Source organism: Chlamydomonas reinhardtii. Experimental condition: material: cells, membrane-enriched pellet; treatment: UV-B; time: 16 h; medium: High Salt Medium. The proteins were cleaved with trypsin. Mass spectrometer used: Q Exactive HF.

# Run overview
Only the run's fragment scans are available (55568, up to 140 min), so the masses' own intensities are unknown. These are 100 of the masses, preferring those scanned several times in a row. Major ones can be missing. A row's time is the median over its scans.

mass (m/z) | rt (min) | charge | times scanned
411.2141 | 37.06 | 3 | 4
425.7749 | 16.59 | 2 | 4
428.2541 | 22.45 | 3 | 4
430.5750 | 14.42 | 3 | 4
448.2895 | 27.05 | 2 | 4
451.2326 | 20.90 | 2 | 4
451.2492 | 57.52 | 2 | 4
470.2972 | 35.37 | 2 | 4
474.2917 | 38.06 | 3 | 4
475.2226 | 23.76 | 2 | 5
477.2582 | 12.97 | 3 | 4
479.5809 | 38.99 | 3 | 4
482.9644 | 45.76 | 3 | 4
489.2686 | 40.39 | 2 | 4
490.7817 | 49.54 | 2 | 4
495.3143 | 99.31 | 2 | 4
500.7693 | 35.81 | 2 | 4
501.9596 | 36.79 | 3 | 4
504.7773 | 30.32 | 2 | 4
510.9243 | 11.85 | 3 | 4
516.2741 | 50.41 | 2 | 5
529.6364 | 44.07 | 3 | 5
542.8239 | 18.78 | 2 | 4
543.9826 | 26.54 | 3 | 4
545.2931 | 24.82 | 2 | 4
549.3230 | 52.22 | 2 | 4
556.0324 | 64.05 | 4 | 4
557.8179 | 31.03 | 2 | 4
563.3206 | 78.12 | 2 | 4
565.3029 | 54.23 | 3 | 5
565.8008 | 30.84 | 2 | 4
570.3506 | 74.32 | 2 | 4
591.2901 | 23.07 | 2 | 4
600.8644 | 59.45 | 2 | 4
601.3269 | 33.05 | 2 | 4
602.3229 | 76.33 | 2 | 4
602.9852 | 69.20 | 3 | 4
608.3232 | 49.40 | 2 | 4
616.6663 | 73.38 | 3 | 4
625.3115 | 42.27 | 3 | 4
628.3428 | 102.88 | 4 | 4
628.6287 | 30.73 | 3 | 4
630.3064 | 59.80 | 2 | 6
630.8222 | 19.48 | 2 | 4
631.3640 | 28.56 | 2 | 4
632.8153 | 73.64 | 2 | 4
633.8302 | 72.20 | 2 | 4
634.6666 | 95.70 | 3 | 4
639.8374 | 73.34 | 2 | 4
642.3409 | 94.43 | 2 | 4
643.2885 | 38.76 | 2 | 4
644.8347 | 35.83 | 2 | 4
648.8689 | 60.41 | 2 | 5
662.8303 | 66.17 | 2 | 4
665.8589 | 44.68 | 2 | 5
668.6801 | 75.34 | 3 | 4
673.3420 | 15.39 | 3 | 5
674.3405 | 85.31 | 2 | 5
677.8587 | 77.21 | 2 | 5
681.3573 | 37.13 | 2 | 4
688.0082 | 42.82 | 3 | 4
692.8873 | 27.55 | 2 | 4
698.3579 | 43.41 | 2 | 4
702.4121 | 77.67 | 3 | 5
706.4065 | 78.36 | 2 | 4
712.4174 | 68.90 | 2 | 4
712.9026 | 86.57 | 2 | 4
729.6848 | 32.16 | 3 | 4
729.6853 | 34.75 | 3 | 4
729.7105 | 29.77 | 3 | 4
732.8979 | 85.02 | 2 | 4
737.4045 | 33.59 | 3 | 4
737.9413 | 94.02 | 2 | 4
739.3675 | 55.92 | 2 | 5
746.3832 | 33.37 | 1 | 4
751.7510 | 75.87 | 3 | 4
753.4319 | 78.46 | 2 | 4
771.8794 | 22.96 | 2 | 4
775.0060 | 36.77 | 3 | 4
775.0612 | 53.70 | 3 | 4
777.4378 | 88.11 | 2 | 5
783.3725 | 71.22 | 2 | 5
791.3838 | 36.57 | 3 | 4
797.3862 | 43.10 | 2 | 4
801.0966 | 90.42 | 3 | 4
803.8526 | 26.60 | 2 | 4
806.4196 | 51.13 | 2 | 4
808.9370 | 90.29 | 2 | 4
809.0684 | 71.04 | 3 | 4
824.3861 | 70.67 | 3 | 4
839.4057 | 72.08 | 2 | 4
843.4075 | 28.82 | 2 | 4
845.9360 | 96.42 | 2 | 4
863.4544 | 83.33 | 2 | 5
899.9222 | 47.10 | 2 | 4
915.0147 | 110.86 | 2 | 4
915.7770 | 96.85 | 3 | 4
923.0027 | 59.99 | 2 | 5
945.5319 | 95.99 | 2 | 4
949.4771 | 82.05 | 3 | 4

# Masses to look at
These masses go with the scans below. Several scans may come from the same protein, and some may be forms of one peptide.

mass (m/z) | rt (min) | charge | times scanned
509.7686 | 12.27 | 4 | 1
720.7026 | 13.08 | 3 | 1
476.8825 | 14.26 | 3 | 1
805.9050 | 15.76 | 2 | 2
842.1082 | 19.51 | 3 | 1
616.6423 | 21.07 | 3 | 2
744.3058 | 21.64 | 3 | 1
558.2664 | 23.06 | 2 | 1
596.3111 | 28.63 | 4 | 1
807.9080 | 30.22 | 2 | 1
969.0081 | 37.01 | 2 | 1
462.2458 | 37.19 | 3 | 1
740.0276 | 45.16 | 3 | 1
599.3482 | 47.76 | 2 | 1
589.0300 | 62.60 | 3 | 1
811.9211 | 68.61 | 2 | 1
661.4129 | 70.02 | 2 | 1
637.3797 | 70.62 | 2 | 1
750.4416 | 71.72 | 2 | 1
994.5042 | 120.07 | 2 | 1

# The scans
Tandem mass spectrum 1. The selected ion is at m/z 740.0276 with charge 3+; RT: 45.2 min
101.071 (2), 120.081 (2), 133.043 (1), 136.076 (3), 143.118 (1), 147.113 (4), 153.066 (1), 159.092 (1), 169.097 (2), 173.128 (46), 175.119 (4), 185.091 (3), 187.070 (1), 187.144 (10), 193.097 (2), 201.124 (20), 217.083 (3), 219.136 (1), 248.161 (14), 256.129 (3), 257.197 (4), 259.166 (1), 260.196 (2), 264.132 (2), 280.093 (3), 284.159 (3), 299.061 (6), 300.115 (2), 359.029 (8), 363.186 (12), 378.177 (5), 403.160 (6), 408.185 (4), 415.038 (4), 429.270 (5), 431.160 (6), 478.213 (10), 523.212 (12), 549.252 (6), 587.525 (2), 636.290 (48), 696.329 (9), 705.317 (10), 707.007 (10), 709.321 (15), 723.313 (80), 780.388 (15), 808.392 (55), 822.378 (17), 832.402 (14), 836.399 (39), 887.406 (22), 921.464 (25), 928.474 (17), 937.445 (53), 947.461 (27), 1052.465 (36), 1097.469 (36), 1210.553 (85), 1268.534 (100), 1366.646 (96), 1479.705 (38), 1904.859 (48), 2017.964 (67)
Best hit: TVLDQGTHGVLC[Carbamidomethyl]TLSSADDTK, probability 99%
Annotation: y13 = 1366.646 | y11 = 1210.553 | y7 = 723.313 | y19 = 2017.964 | y9 = 937.445 | y6 = 636.290 | y18 = 1904.859 | a2 = 173.128 | y8 = 836.399 | y10 = 1097.469 | b2 = 201.124 | y16-H2O++ = 822.378 | y2 = 248.161 | y3 = 363.186 | y4 = 478.213 | y5 = 549.252 | y1 = 147.113 | int. DT = 217.083 | Imm-Q = 101.071 | Imm-C(cam) = 133.043 | int. AD = 187.070

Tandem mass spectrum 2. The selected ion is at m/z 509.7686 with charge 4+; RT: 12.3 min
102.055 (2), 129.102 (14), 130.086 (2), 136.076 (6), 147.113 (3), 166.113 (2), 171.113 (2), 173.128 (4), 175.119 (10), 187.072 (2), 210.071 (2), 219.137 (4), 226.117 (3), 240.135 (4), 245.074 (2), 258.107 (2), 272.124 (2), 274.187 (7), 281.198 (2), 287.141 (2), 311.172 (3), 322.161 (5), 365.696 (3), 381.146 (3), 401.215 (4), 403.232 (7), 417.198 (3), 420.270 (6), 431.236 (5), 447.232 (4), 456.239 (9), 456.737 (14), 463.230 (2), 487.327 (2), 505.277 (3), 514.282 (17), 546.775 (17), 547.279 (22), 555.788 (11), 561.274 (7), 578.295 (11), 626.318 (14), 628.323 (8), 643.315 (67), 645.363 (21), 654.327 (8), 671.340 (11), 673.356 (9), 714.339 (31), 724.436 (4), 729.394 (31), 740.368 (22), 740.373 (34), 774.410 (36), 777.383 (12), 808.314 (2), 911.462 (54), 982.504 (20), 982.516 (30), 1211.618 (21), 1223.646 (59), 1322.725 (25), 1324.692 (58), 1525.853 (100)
Best hit: AKQDAEAVLQAHENKEVR, probability 99%
Annotation: b6 = 643.315 | y10 = 1223.646 | y7 = 911.462 | y6 = 774.410 | b7 = 714.339 | y11 = 1322.725 | y9-NH3++ = 547.279 | y5 = 645.363 | y8 = 982.504 | y9-H2O++ = 546.775 | y9++ = 555.788 | y1 = 175.119 | y7++ = 456.239 | y2 = 274.187 | y3 = 403.232 | b6++ = 322.161 | y7-H2O++ = 447.232 | b3-NH3 = 311.172 | int. AV = 171.113 | Imm-E = 102.055 | int. AEA = 272.124 | int. DA = 187.072

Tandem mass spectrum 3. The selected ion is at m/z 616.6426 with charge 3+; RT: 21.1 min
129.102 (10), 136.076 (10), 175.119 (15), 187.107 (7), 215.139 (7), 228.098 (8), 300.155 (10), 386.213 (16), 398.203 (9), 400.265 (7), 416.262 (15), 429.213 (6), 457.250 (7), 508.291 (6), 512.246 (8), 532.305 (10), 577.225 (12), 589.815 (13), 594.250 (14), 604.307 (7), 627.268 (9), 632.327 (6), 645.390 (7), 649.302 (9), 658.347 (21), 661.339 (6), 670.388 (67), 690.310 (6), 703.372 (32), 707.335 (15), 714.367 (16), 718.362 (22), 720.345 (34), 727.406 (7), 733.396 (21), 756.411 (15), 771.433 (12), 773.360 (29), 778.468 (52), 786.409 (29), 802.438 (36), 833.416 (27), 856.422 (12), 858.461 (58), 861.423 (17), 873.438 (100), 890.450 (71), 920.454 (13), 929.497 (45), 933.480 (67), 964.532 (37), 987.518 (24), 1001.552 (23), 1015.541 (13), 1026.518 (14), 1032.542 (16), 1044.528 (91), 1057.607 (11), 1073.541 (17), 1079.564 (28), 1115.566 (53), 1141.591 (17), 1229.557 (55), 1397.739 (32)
Best hit: KGEQELPGLTDEEKPR plus a sodium ion in place of a proton (+21.982 Da), site not determined, probability 40%; alternatively another sequence or form, probability 60%
Annotation: y9 = 1044.528 | a8 = 833.416 | y8 = 987.518 | y5 = 658.347 | b8 = 861.423 | y10 = 1141.591 | y1 = 175.119 | b6 = 707.335 | b5 = 594.250 | y9-H2O = 1026.518 | y7-H2O = 856.422 | b5-NH3 = 577.225 | y3 = 400.265 | b6-NH3 = 690.310

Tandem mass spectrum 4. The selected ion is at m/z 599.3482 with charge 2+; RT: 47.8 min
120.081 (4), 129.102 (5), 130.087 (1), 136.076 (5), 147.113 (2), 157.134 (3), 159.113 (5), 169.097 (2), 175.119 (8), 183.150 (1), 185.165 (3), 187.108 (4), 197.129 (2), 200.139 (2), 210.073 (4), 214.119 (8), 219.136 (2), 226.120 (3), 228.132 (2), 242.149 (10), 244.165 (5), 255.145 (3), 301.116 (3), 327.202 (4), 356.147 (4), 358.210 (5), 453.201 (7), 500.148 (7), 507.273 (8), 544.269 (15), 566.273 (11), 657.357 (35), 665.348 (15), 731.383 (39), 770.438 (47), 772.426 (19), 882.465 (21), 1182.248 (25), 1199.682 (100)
Best hit: SVLQILADNPK, probability 99%
Annotation: y7 = 770.438 | y6 = 657.357 | y5 = 544.269 | y3 = 358.210 | y1-H2O = 129.102 | y2 = 244.165 | a2 = 159.113 | b2 = 187.108 | int. ADN = 301.116 | y1 = 147.113 | b2-H2O = 169.097 | y1-NH3 = 130.087

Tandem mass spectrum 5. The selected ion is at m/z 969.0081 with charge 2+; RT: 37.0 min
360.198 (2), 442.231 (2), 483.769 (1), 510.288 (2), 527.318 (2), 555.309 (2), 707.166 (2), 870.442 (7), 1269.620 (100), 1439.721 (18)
Best hit: LAEALGLPSNTPQAVDNAR, probability 90%
Annotation: y12 = 1269.620 | y14 = 1439.721 | y8 = 870.442 | b6 = 555.309 | y3 = 360.198 | a6 = 527.318

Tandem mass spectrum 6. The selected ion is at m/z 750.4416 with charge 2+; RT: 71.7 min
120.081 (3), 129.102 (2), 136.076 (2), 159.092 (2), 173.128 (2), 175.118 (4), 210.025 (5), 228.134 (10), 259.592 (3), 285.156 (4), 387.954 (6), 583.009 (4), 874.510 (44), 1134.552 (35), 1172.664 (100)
Best hit: VQVGQLGITPAFLR via the M+1 peak, probability 70%; alternatively another sequence or form, probability 30%
Annotation: y11 = 1172.664 | y8 = 874.510 | b2 = 228.134 | int. QVG = 285.156 | y1 = 175.118 | Imm-F = 120.081

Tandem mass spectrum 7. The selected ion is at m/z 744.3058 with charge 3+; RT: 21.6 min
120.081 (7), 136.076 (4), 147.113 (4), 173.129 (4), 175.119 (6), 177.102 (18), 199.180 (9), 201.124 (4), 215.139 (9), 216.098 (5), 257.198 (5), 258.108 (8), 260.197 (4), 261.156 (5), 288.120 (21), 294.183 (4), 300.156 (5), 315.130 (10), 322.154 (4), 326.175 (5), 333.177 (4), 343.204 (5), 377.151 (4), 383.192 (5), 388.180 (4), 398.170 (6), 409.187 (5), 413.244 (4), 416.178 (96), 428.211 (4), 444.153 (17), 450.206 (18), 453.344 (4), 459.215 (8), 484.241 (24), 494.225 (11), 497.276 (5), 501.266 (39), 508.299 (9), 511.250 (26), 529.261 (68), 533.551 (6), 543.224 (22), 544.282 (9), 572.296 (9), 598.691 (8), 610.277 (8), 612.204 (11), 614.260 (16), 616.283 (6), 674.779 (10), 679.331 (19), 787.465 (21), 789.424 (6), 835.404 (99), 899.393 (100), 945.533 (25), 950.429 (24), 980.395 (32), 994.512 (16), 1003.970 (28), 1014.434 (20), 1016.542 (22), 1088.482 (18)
Best hit: GFGDGTVSYGM[Oxidation]EDPDDIHM[Oxidation]R, probability 90%
Annotation: y7 = 899.393 | y7-CH4SO = 835.404 | y8-CH4SO = 950.429 | y8 = 1014.434 | y7++ = 450.206 | a2 = 177.102 | y4 = 572.296 | y4-CH4SO = 508.299 | y3 = 459.215 | Imm-F = 120.081 | b7-H2O = 616.283 | y1 = 175.119 | y2 = 322.154 | Imm-Y = 136.076 | b4 = 377.151

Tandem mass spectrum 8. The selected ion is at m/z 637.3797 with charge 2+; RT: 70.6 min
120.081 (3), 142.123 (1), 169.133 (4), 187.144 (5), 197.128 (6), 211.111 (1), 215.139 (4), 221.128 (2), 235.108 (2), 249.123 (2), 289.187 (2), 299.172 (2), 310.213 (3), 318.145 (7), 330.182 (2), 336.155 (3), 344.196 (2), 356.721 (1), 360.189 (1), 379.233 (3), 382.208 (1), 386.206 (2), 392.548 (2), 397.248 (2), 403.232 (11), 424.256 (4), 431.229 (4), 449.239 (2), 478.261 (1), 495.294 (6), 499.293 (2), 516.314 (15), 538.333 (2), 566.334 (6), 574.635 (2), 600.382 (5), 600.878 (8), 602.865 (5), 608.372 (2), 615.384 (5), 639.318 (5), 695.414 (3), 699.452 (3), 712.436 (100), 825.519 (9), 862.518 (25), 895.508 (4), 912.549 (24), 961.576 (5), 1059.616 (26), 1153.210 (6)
Best hit: ITFSLPVINAAK, probability 99%
Annotation: y7 = 712.436 | y10 = 1059.616 | y9 = 912.549 | y5 = 516.314 | y4 = 403.232 | y8 = 825.519 | int. TFS-H2O = 318.145 | b2-H2O = 197.128 | int. PVINA = 495.294 | a2 = 187.144 | y6 = 615.384 | b4-H2O = 431.229 | int. PVIN = 424.256 | b2 = 215.139 | Imm-F = 120.081 | y7-NH3 = 695.414 | int. LPV = 310.213 | int. TFS = 336.155 | b3-H2O = 344.196 | y4-NH3 = 386.206 | int. TF-CO = 221.128 | int. TF = 249.123 | b4 = 449.239 | int. INA = 299.172 | y3 = 289.187 | int. FS = 235.108 | y5-NH3 = 499.293 | y7++ = 356.721

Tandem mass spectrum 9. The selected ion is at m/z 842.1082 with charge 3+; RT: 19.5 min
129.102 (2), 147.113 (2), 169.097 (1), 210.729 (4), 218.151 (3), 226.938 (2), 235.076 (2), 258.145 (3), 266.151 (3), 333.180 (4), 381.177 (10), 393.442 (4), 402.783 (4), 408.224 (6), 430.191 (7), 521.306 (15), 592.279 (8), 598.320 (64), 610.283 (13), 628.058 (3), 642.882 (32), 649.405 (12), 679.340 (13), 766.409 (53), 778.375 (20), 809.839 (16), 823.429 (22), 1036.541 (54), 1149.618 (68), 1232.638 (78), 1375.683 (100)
Best hit: ATADAAKPPAAALPPADGATPAPPADAK, probability 90%
Annotation: y15 = 1375.683 | b13 = 1149.618 | y6 = 598.320 | b12 = 1036.541 | y8 = 766.409 | b9 = 823.429 | int. PPAAAL = 521.306 | y15-H2O++ = 679.340 | int. PPAD = 381.177 | b5 = 430.191 | int. PPAAA = 408.224 | y3 = 333.180 | int. PPA = 266.151 | y2 = 218.151 | y1-H2O = 129.102 | y1 = 147.113 | int. PA = 169.097

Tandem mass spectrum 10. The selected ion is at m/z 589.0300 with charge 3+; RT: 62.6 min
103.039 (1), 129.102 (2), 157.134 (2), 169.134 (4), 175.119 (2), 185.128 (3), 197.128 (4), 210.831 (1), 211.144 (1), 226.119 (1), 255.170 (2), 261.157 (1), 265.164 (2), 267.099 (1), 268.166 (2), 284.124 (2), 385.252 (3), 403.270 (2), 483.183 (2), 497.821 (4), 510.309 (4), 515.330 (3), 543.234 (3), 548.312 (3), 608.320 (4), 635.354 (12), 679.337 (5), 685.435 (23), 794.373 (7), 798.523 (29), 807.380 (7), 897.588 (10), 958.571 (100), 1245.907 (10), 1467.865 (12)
Best hit: ALLPVANKPLISYPLR, probability 90%
Annotation: y8 = 958.571 | y13 = 1467.865 | y5 = 635.354 | int. PV-CO = 169.134 | int. PV = 197.128 | b2 = 185.128 | y3 = 385.252 | a2 = 157.134 | y1 = 175.119 | int. PVA = 268.166 | int. LP = 211.144

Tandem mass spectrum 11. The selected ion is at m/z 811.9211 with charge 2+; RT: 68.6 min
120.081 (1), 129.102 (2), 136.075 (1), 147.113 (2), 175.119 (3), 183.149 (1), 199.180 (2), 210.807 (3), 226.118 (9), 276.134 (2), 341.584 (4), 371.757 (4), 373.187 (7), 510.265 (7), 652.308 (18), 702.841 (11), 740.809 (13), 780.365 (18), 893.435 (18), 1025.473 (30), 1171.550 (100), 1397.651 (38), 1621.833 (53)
Best hit: IIPQFMIQGGDFTR, probability 90%
Annotation: y10 = 1171.550 | y8 = 893.435 | y6 = 652.308 | y7 = 780.365 | int. PQ = 226.118 | int. PQF = 373.187 | y1 = 175.119 | int. QF = 276.134 | a2 = 199.180 | Imm-F = 120.081

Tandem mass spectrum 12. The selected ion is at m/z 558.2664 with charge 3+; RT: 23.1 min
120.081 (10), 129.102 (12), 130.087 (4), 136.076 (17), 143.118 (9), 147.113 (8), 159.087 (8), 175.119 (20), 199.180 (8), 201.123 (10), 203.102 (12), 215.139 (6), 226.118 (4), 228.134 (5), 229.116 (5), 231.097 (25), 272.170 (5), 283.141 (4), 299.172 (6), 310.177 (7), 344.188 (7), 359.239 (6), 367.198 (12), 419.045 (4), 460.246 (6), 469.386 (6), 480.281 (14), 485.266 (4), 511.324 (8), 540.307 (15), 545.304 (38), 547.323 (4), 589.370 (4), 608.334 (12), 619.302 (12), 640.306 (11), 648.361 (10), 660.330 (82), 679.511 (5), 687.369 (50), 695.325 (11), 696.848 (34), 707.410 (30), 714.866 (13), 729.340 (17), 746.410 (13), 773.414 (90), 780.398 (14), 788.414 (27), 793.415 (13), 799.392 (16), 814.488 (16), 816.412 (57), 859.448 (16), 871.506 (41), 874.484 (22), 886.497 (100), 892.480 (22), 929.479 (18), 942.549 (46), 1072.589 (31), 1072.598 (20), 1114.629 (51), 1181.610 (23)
Best hit: TQDTDGYNAVQIGYK, probability 90%
Annotation: y6 = 707.410 | y8 = 892.480 | Imm-Y = 136.076 | y4 = 480.281 | y3 = 367.198 | y1-H2O = 129.102 | y5 = 608.334 | y1 = 147.113 | y2 = 310.177 | y1-NH3 = 130.087
Likely co-fragmented peptide: TEIIDGEALR (2+, m/z 558.80): y1 = 175.119 | b2 = 231.097 | y3 = 359.239 | y5 = 545.304 | y6 = 660.330 | y7 = 773.414 | y8 = 886.497

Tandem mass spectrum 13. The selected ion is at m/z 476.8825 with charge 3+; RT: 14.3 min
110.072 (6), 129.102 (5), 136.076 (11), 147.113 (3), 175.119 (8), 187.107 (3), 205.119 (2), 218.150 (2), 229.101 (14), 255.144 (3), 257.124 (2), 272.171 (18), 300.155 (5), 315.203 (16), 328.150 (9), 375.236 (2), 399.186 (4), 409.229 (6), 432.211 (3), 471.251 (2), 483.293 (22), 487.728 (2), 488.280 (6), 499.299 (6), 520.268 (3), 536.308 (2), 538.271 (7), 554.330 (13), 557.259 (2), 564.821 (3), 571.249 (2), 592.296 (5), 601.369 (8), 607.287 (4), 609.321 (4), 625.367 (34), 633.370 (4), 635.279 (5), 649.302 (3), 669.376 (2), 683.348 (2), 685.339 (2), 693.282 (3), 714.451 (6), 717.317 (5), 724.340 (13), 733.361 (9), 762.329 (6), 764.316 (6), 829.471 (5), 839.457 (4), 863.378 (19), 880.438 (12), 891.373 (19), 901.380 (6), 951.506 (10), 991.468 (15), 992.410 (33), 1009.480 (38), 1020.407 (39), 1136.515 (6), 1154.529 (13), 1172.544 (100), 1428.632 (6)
Best hit: C[Pyro-carbamidomethyl]LYERGEEHPR, probability 75%; alternatively another sequence or form, probability 25%
Annotation: y9 = 1172.544 | b8 = 1020.407 | y8 = 1009.480 | a8 = 992.410 | b7 = 891.373 | y2 = 272.171 | y8-H2O = 991.468 | a2 = 229.101 | y9-H2O = 1154.529 | y6 = 724.340 | y7 = 880.438 | Imm-Y = 136.076 | y1 = 175.119 | y4 = 538.271 | b6 = 762.329 | prec = 1428.632 | y3 = 409.229 | Imm-H = 110.072 | y7-NH3++ = 432.211 | y5-H2O = 649.302 | y2-NH3 = 255.144 | y4-H2O = 520.268 | y3++ = 205.119

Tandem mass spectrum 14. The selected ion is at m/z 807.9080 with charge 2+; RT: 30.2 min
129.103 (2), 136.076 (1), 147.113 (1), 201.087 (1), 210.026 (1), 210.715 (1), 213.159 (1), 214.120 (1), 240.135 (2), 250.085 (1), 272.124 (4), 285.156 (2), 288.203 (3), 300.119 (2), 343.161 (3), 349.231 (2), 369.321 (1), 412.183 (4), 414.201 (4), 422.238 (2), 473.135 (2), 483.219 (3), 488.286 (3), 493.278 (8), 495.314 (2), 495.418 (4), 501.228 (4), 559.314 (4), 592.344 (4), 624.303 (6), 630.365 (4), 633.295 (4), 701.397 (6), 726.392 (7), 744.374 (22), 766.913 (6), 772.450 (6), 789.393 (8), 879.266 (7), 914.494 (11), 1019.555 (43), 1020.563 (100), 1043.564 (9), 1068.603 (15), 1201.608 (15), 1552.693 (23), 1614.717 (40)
Best hit: AAEAASAEAAAAAAAQAAK, probability 99%
Annotation: y14 = 1201.608 | y11 = 914.494 | y12 = 1043.564 | y8 = 701.397 | b6 = 501.228 | b5 = 414.201 | y7 = 630.365 | y6 = 559.314 | b3 = 272.124 | y5 = 488.286 | b4 = 343.161 | b6-H2O = 483.219 | y10++ = 422.238 | y1-H2O = 129.103 | y1 = 147.113

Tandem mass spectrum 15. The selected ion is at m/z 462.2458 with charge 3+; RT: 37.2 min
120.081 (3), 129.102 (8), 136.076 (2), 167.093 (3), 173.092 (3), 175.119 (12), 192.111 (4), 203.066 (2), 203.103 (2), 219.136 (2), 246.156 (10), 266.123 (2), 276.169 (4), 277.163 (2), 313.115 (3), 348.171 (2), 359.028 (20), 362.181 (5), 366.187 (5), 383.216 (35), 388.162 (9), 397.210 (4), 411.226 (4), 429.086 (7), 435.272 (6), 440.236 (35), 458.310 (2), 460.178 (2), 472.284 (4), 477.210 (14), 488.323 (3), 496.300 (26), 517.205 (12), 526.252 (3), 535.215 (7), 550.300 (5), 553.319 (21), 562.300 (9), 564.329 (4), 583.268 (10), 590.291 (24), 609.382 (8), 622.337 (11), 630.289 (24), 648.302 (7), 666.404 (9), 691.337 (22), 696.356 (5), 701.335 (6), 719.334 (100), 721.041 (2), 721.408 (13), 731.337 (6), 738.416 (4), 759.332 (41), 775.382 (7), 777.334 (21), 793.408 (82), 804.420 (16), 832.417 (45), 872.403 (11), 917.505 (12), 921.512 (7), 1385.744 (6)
Best hit: SDIFKPLGDYTK via the M+1 peak, probability 99%
Annotation: y7 = 793.408 | y5 = 583.268 | y1-H2O = 129.102 | y8 = 921.512 | y6 = 696.356 | y7++ = 397.210 | y3 = 411.226 | y4 = 526.252 | Imm-F = 120.081 | b2 = 203.066 | Imm-Y = 136.076

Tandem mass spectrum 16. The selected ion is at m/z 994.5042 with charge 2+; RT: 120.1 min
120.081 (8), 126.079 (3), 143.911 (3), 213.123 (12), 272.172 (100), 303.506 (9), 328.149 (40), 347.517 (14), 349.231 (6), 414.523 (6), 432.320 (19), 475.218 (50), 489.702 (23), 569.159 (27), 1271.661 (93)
Best hit: [Formyl]-LADFLEPELITAPYDPR, probability 40%; alternatively another sequence or form, probability 60%
Annotation: y2 = 272.172 | y11 = 1271.661 | b4 = 475.218 | b3 = 328.149 | b2 = 213.123 | Imm-F = 120.081

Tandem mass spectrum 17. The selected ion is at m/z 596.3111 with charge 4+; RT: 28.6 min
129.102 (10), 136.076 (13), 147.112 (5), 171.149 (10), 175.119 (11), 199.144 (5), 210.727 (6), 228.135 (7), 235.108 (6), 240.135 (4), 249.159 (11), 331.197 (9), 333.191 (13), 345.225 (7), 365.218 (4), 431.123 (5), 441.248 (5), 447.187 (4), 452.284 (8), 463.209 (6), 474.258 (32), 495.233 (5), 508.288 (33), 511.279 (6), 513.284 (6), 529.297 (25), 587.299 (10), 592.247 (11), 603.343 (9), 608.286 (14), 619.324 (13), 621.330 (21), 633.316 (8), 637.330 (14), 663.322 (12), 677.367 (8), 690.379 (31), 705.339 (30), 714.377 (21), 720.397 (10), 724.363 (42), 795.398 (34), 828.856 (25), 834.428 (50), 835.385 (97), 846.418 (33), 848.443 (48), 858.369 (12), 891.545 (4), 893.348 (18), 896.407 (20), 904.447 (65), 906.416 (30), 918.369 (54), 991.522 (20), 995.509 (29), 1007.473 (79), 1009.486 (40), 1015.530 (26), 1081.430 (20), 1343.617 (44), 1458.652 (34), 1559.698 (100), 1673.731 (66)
Best hit: VVEGM[Oxidation]DVVYKVEAVGTSSGKPSK, probability 90%
Annotation: y9 = 848.443 | y10++ = 474.258 | y7 = 690.379 | Imm-Y = 136.076 | a2 = 171.149 | y1-H2O = 129.102 | y3 = 331.197 | y6 = 603.343 | y15+++ = 513.284 | b2 = 199.144 | y1 = 147.112

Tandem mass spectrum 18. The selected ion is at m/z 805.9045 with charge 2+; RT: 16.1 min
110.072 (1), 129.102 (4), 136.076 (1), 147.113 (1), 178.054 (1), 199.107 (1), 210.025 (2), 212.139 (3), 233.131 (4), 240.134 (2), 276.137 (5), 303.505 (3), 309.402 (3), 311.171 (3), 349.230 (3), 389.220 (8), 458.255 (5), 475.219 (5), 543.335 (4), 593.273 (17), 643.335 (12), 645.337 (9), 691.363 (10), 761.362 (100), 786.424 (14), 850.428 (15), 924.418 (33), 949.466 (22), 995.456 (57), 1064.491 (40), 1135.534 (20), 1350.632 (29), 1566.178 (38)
Best hit: M[Oxidation]KLNIAYPATGC[Carbamidomethyl]QK, probability 99%
Annotation: y7 = 761.362 | y9 = 995.456 | y8 = 924.418 | y5 = 593.273 | b3 = 389.220 | b2 = 276.137 | y1-H2O = 129.102 | b2-CH4SO = 212.139 | Imm-Y = 136.076 | y1 = 147.113

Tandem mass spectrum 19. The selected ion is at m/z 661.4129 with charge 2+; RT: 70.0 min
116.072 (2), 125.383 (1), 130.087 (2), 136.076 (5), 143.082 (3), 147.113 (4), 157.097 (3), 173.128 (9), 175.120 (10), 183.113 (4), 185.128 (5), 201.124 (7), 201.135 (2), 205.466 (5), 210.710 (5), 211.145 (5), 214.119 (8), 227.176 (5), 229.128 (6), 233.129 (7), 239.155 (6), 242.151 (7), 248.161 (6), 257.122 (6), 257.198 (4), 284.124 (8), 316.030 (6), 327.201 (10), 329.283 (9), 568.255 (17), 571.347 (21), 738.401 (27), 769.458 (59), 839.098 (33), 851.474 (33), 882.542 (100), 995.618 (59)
Best hit: AAALILEAVPVVR, probability 99%
Annotation: y8 = 882.542 | y7 = 769.458 | y9 = 995.618 | b4 = 327.201 | y1 = 175.120 | b3 = 214.119 | int. AL = 185.128 | int. LI = 227.176 | b2 = 143.082

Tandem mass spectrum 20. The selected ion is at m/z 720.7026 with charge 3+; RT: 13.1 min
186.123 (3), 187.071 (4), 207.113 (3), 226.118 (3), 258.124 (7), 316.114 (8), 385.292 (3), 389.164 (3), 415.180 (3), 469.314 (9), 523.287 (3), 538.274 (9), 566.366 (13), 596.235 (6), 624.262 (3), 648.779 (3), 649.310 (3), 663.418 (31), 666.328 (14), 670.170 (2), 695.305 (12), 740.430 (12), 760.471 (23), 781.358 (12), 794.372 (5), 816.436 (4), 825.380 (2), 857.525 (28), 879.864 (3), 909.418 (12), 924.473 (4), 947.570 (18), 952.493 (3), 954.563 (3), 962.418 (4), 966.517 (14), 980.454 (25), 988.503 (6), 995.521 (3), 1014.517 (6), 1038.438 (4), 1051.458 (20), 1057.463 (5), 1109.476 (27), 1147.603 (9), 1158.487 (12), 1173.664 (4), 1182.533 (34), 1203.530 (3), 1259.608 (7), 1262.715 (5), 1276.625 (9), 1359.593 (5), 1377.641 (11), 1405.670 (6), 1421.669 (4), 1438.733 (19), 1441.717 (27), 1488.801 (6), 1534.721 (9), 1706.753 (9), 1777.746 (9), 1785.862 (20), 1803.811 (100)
Best hit: DAEVVEEEHAPPPPPPPPKK, probability 99%
Annotation: y6 = 663.418 | y8 = 857.525 | b10 = 1109.476 | y7 = 760.471 | y5 = 566.366 | y4 = 469.314 | b3 = 316.114 | y19-NH3++ = 1014.517 | b9 = 1038.438 | b2 = 187.071 | b4 = 415.180

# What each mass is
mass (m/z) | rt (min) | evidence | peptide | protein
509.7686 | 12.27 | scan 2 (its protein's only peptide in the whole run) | AKQDAEAVLQAHENKEVR | Lysine--tRNA ligase (A0A2K3DQL0) (rests on one peptide)
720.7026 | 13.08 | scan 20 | DAEVVEEEHAPPPPPPPPKK | Uncharacterized protein (A8IN92)
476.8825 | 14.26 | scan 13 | C[Pyro-carbamidomethyl]LYERGEEHPR (uncertain) | Uncharacterized protein (A8IN92), if the peptide is right
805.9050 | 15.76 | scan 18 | M[Oxidation]KLNIAYPATGC[Carbamidomethyl]QK | 40S ribosomal protein S6 (A8J1G8)
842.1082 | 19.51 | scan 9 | ATADAAKPPAAALPPADGATPAPPADAK | YbaK/aminoacyl-tRNA synthetase-associated domain-containing protein (A0A2K3D9I0)
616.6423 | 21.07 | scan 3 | KGEQELPGLTDEEKPR plus a sodium ion in place of a proton (+21.982 Da), site not determined (only a guess) | 40S ribosomal protein S6 (A8J1G8), if the peptide is right
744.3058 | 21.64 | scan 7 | GFGDGTVSYGM[Oxidation]EDPDDIHM[Oxidation]R | UBCX
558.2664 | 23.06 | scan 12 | TQDTDGYNAVQIGYK | Large ribosomal subunit protein uL3c (A8JE35)
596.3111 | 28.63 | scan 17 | VVEGM[Oxidation]DVVYKVEAVGTSSGKPSK | Peptidyl-prolyl cis-trans isomerase (A8J282)
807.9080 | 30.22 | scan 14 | AAEAASAEAAAAAAAQAAK | Carbohydrate binding module family 25 domain-containing protein (A0A2K3D091)
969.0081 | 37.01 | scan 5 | LAEALGLPSNTPQAVDNAR | ATP-grasp domain-containing protein (A0A2K3D0I5)
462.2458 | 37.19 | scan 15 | SDIFKPLGDYTK via the M+1 peak | CBS domain-containing protein (A0A2K3E1J3)
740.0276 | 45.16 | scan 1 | TVLDQGTHGVLC[Carbamidomethyl]TLSSADDTK | DUF2470 domain-containing protein (A8I247)
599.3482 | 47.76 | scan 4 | SVLQILADNPK | Translation initiation factor eIF2B subunit gamma (A0A2K3DZS7)
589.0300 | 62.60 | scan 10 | ALLPVANKPLISYPLR | Translation initiation factor eIF2B subunit gamma (A0A2K3DZS7)
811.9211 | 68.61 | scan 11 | IIPQFMIQGGDFTR | Peptidyl-prolyl cis-trans isomerase (A8J282)
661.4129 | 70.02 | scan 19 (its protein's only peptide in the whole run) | AAALILEAVPVVR | Uncharacterized protein (A0A2K3DGB3) (rests on one peptide)
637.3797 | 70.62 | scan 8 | ITFSLPVINAAK | 6-phosphogluconolactonase (A0A2K3E6Y0)
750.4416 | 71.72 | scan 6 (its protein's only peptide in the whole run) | VQVGQLGITPAFLR via the M+1 peak (uncertain) | Uncharacterized protein (A8ICQ7), if the peptide is right (rests on one peptide)
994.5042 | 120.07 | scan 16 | [Formyl]-LADFLEPELITAPYDPR (only a guess) | Uncharacterized protein (A8IN92), if the peptide is right

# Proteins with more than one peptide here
- Scans 4 and 10: 2 peptides of Translation initiation factor eIF2B subunit gamma (CHLRE_03g207825v5, A0A2K3DZS7). These scans cover residues 29-44 and 219-229 of its 518 residues.
- Scans 11 and 17: 2 peptides of Peptidyl-prolyl cis-trans isomerase (CHLRE_06g284900v5, A8J282). These scans cover residues 112-125 and 188-210 of its 222 residues.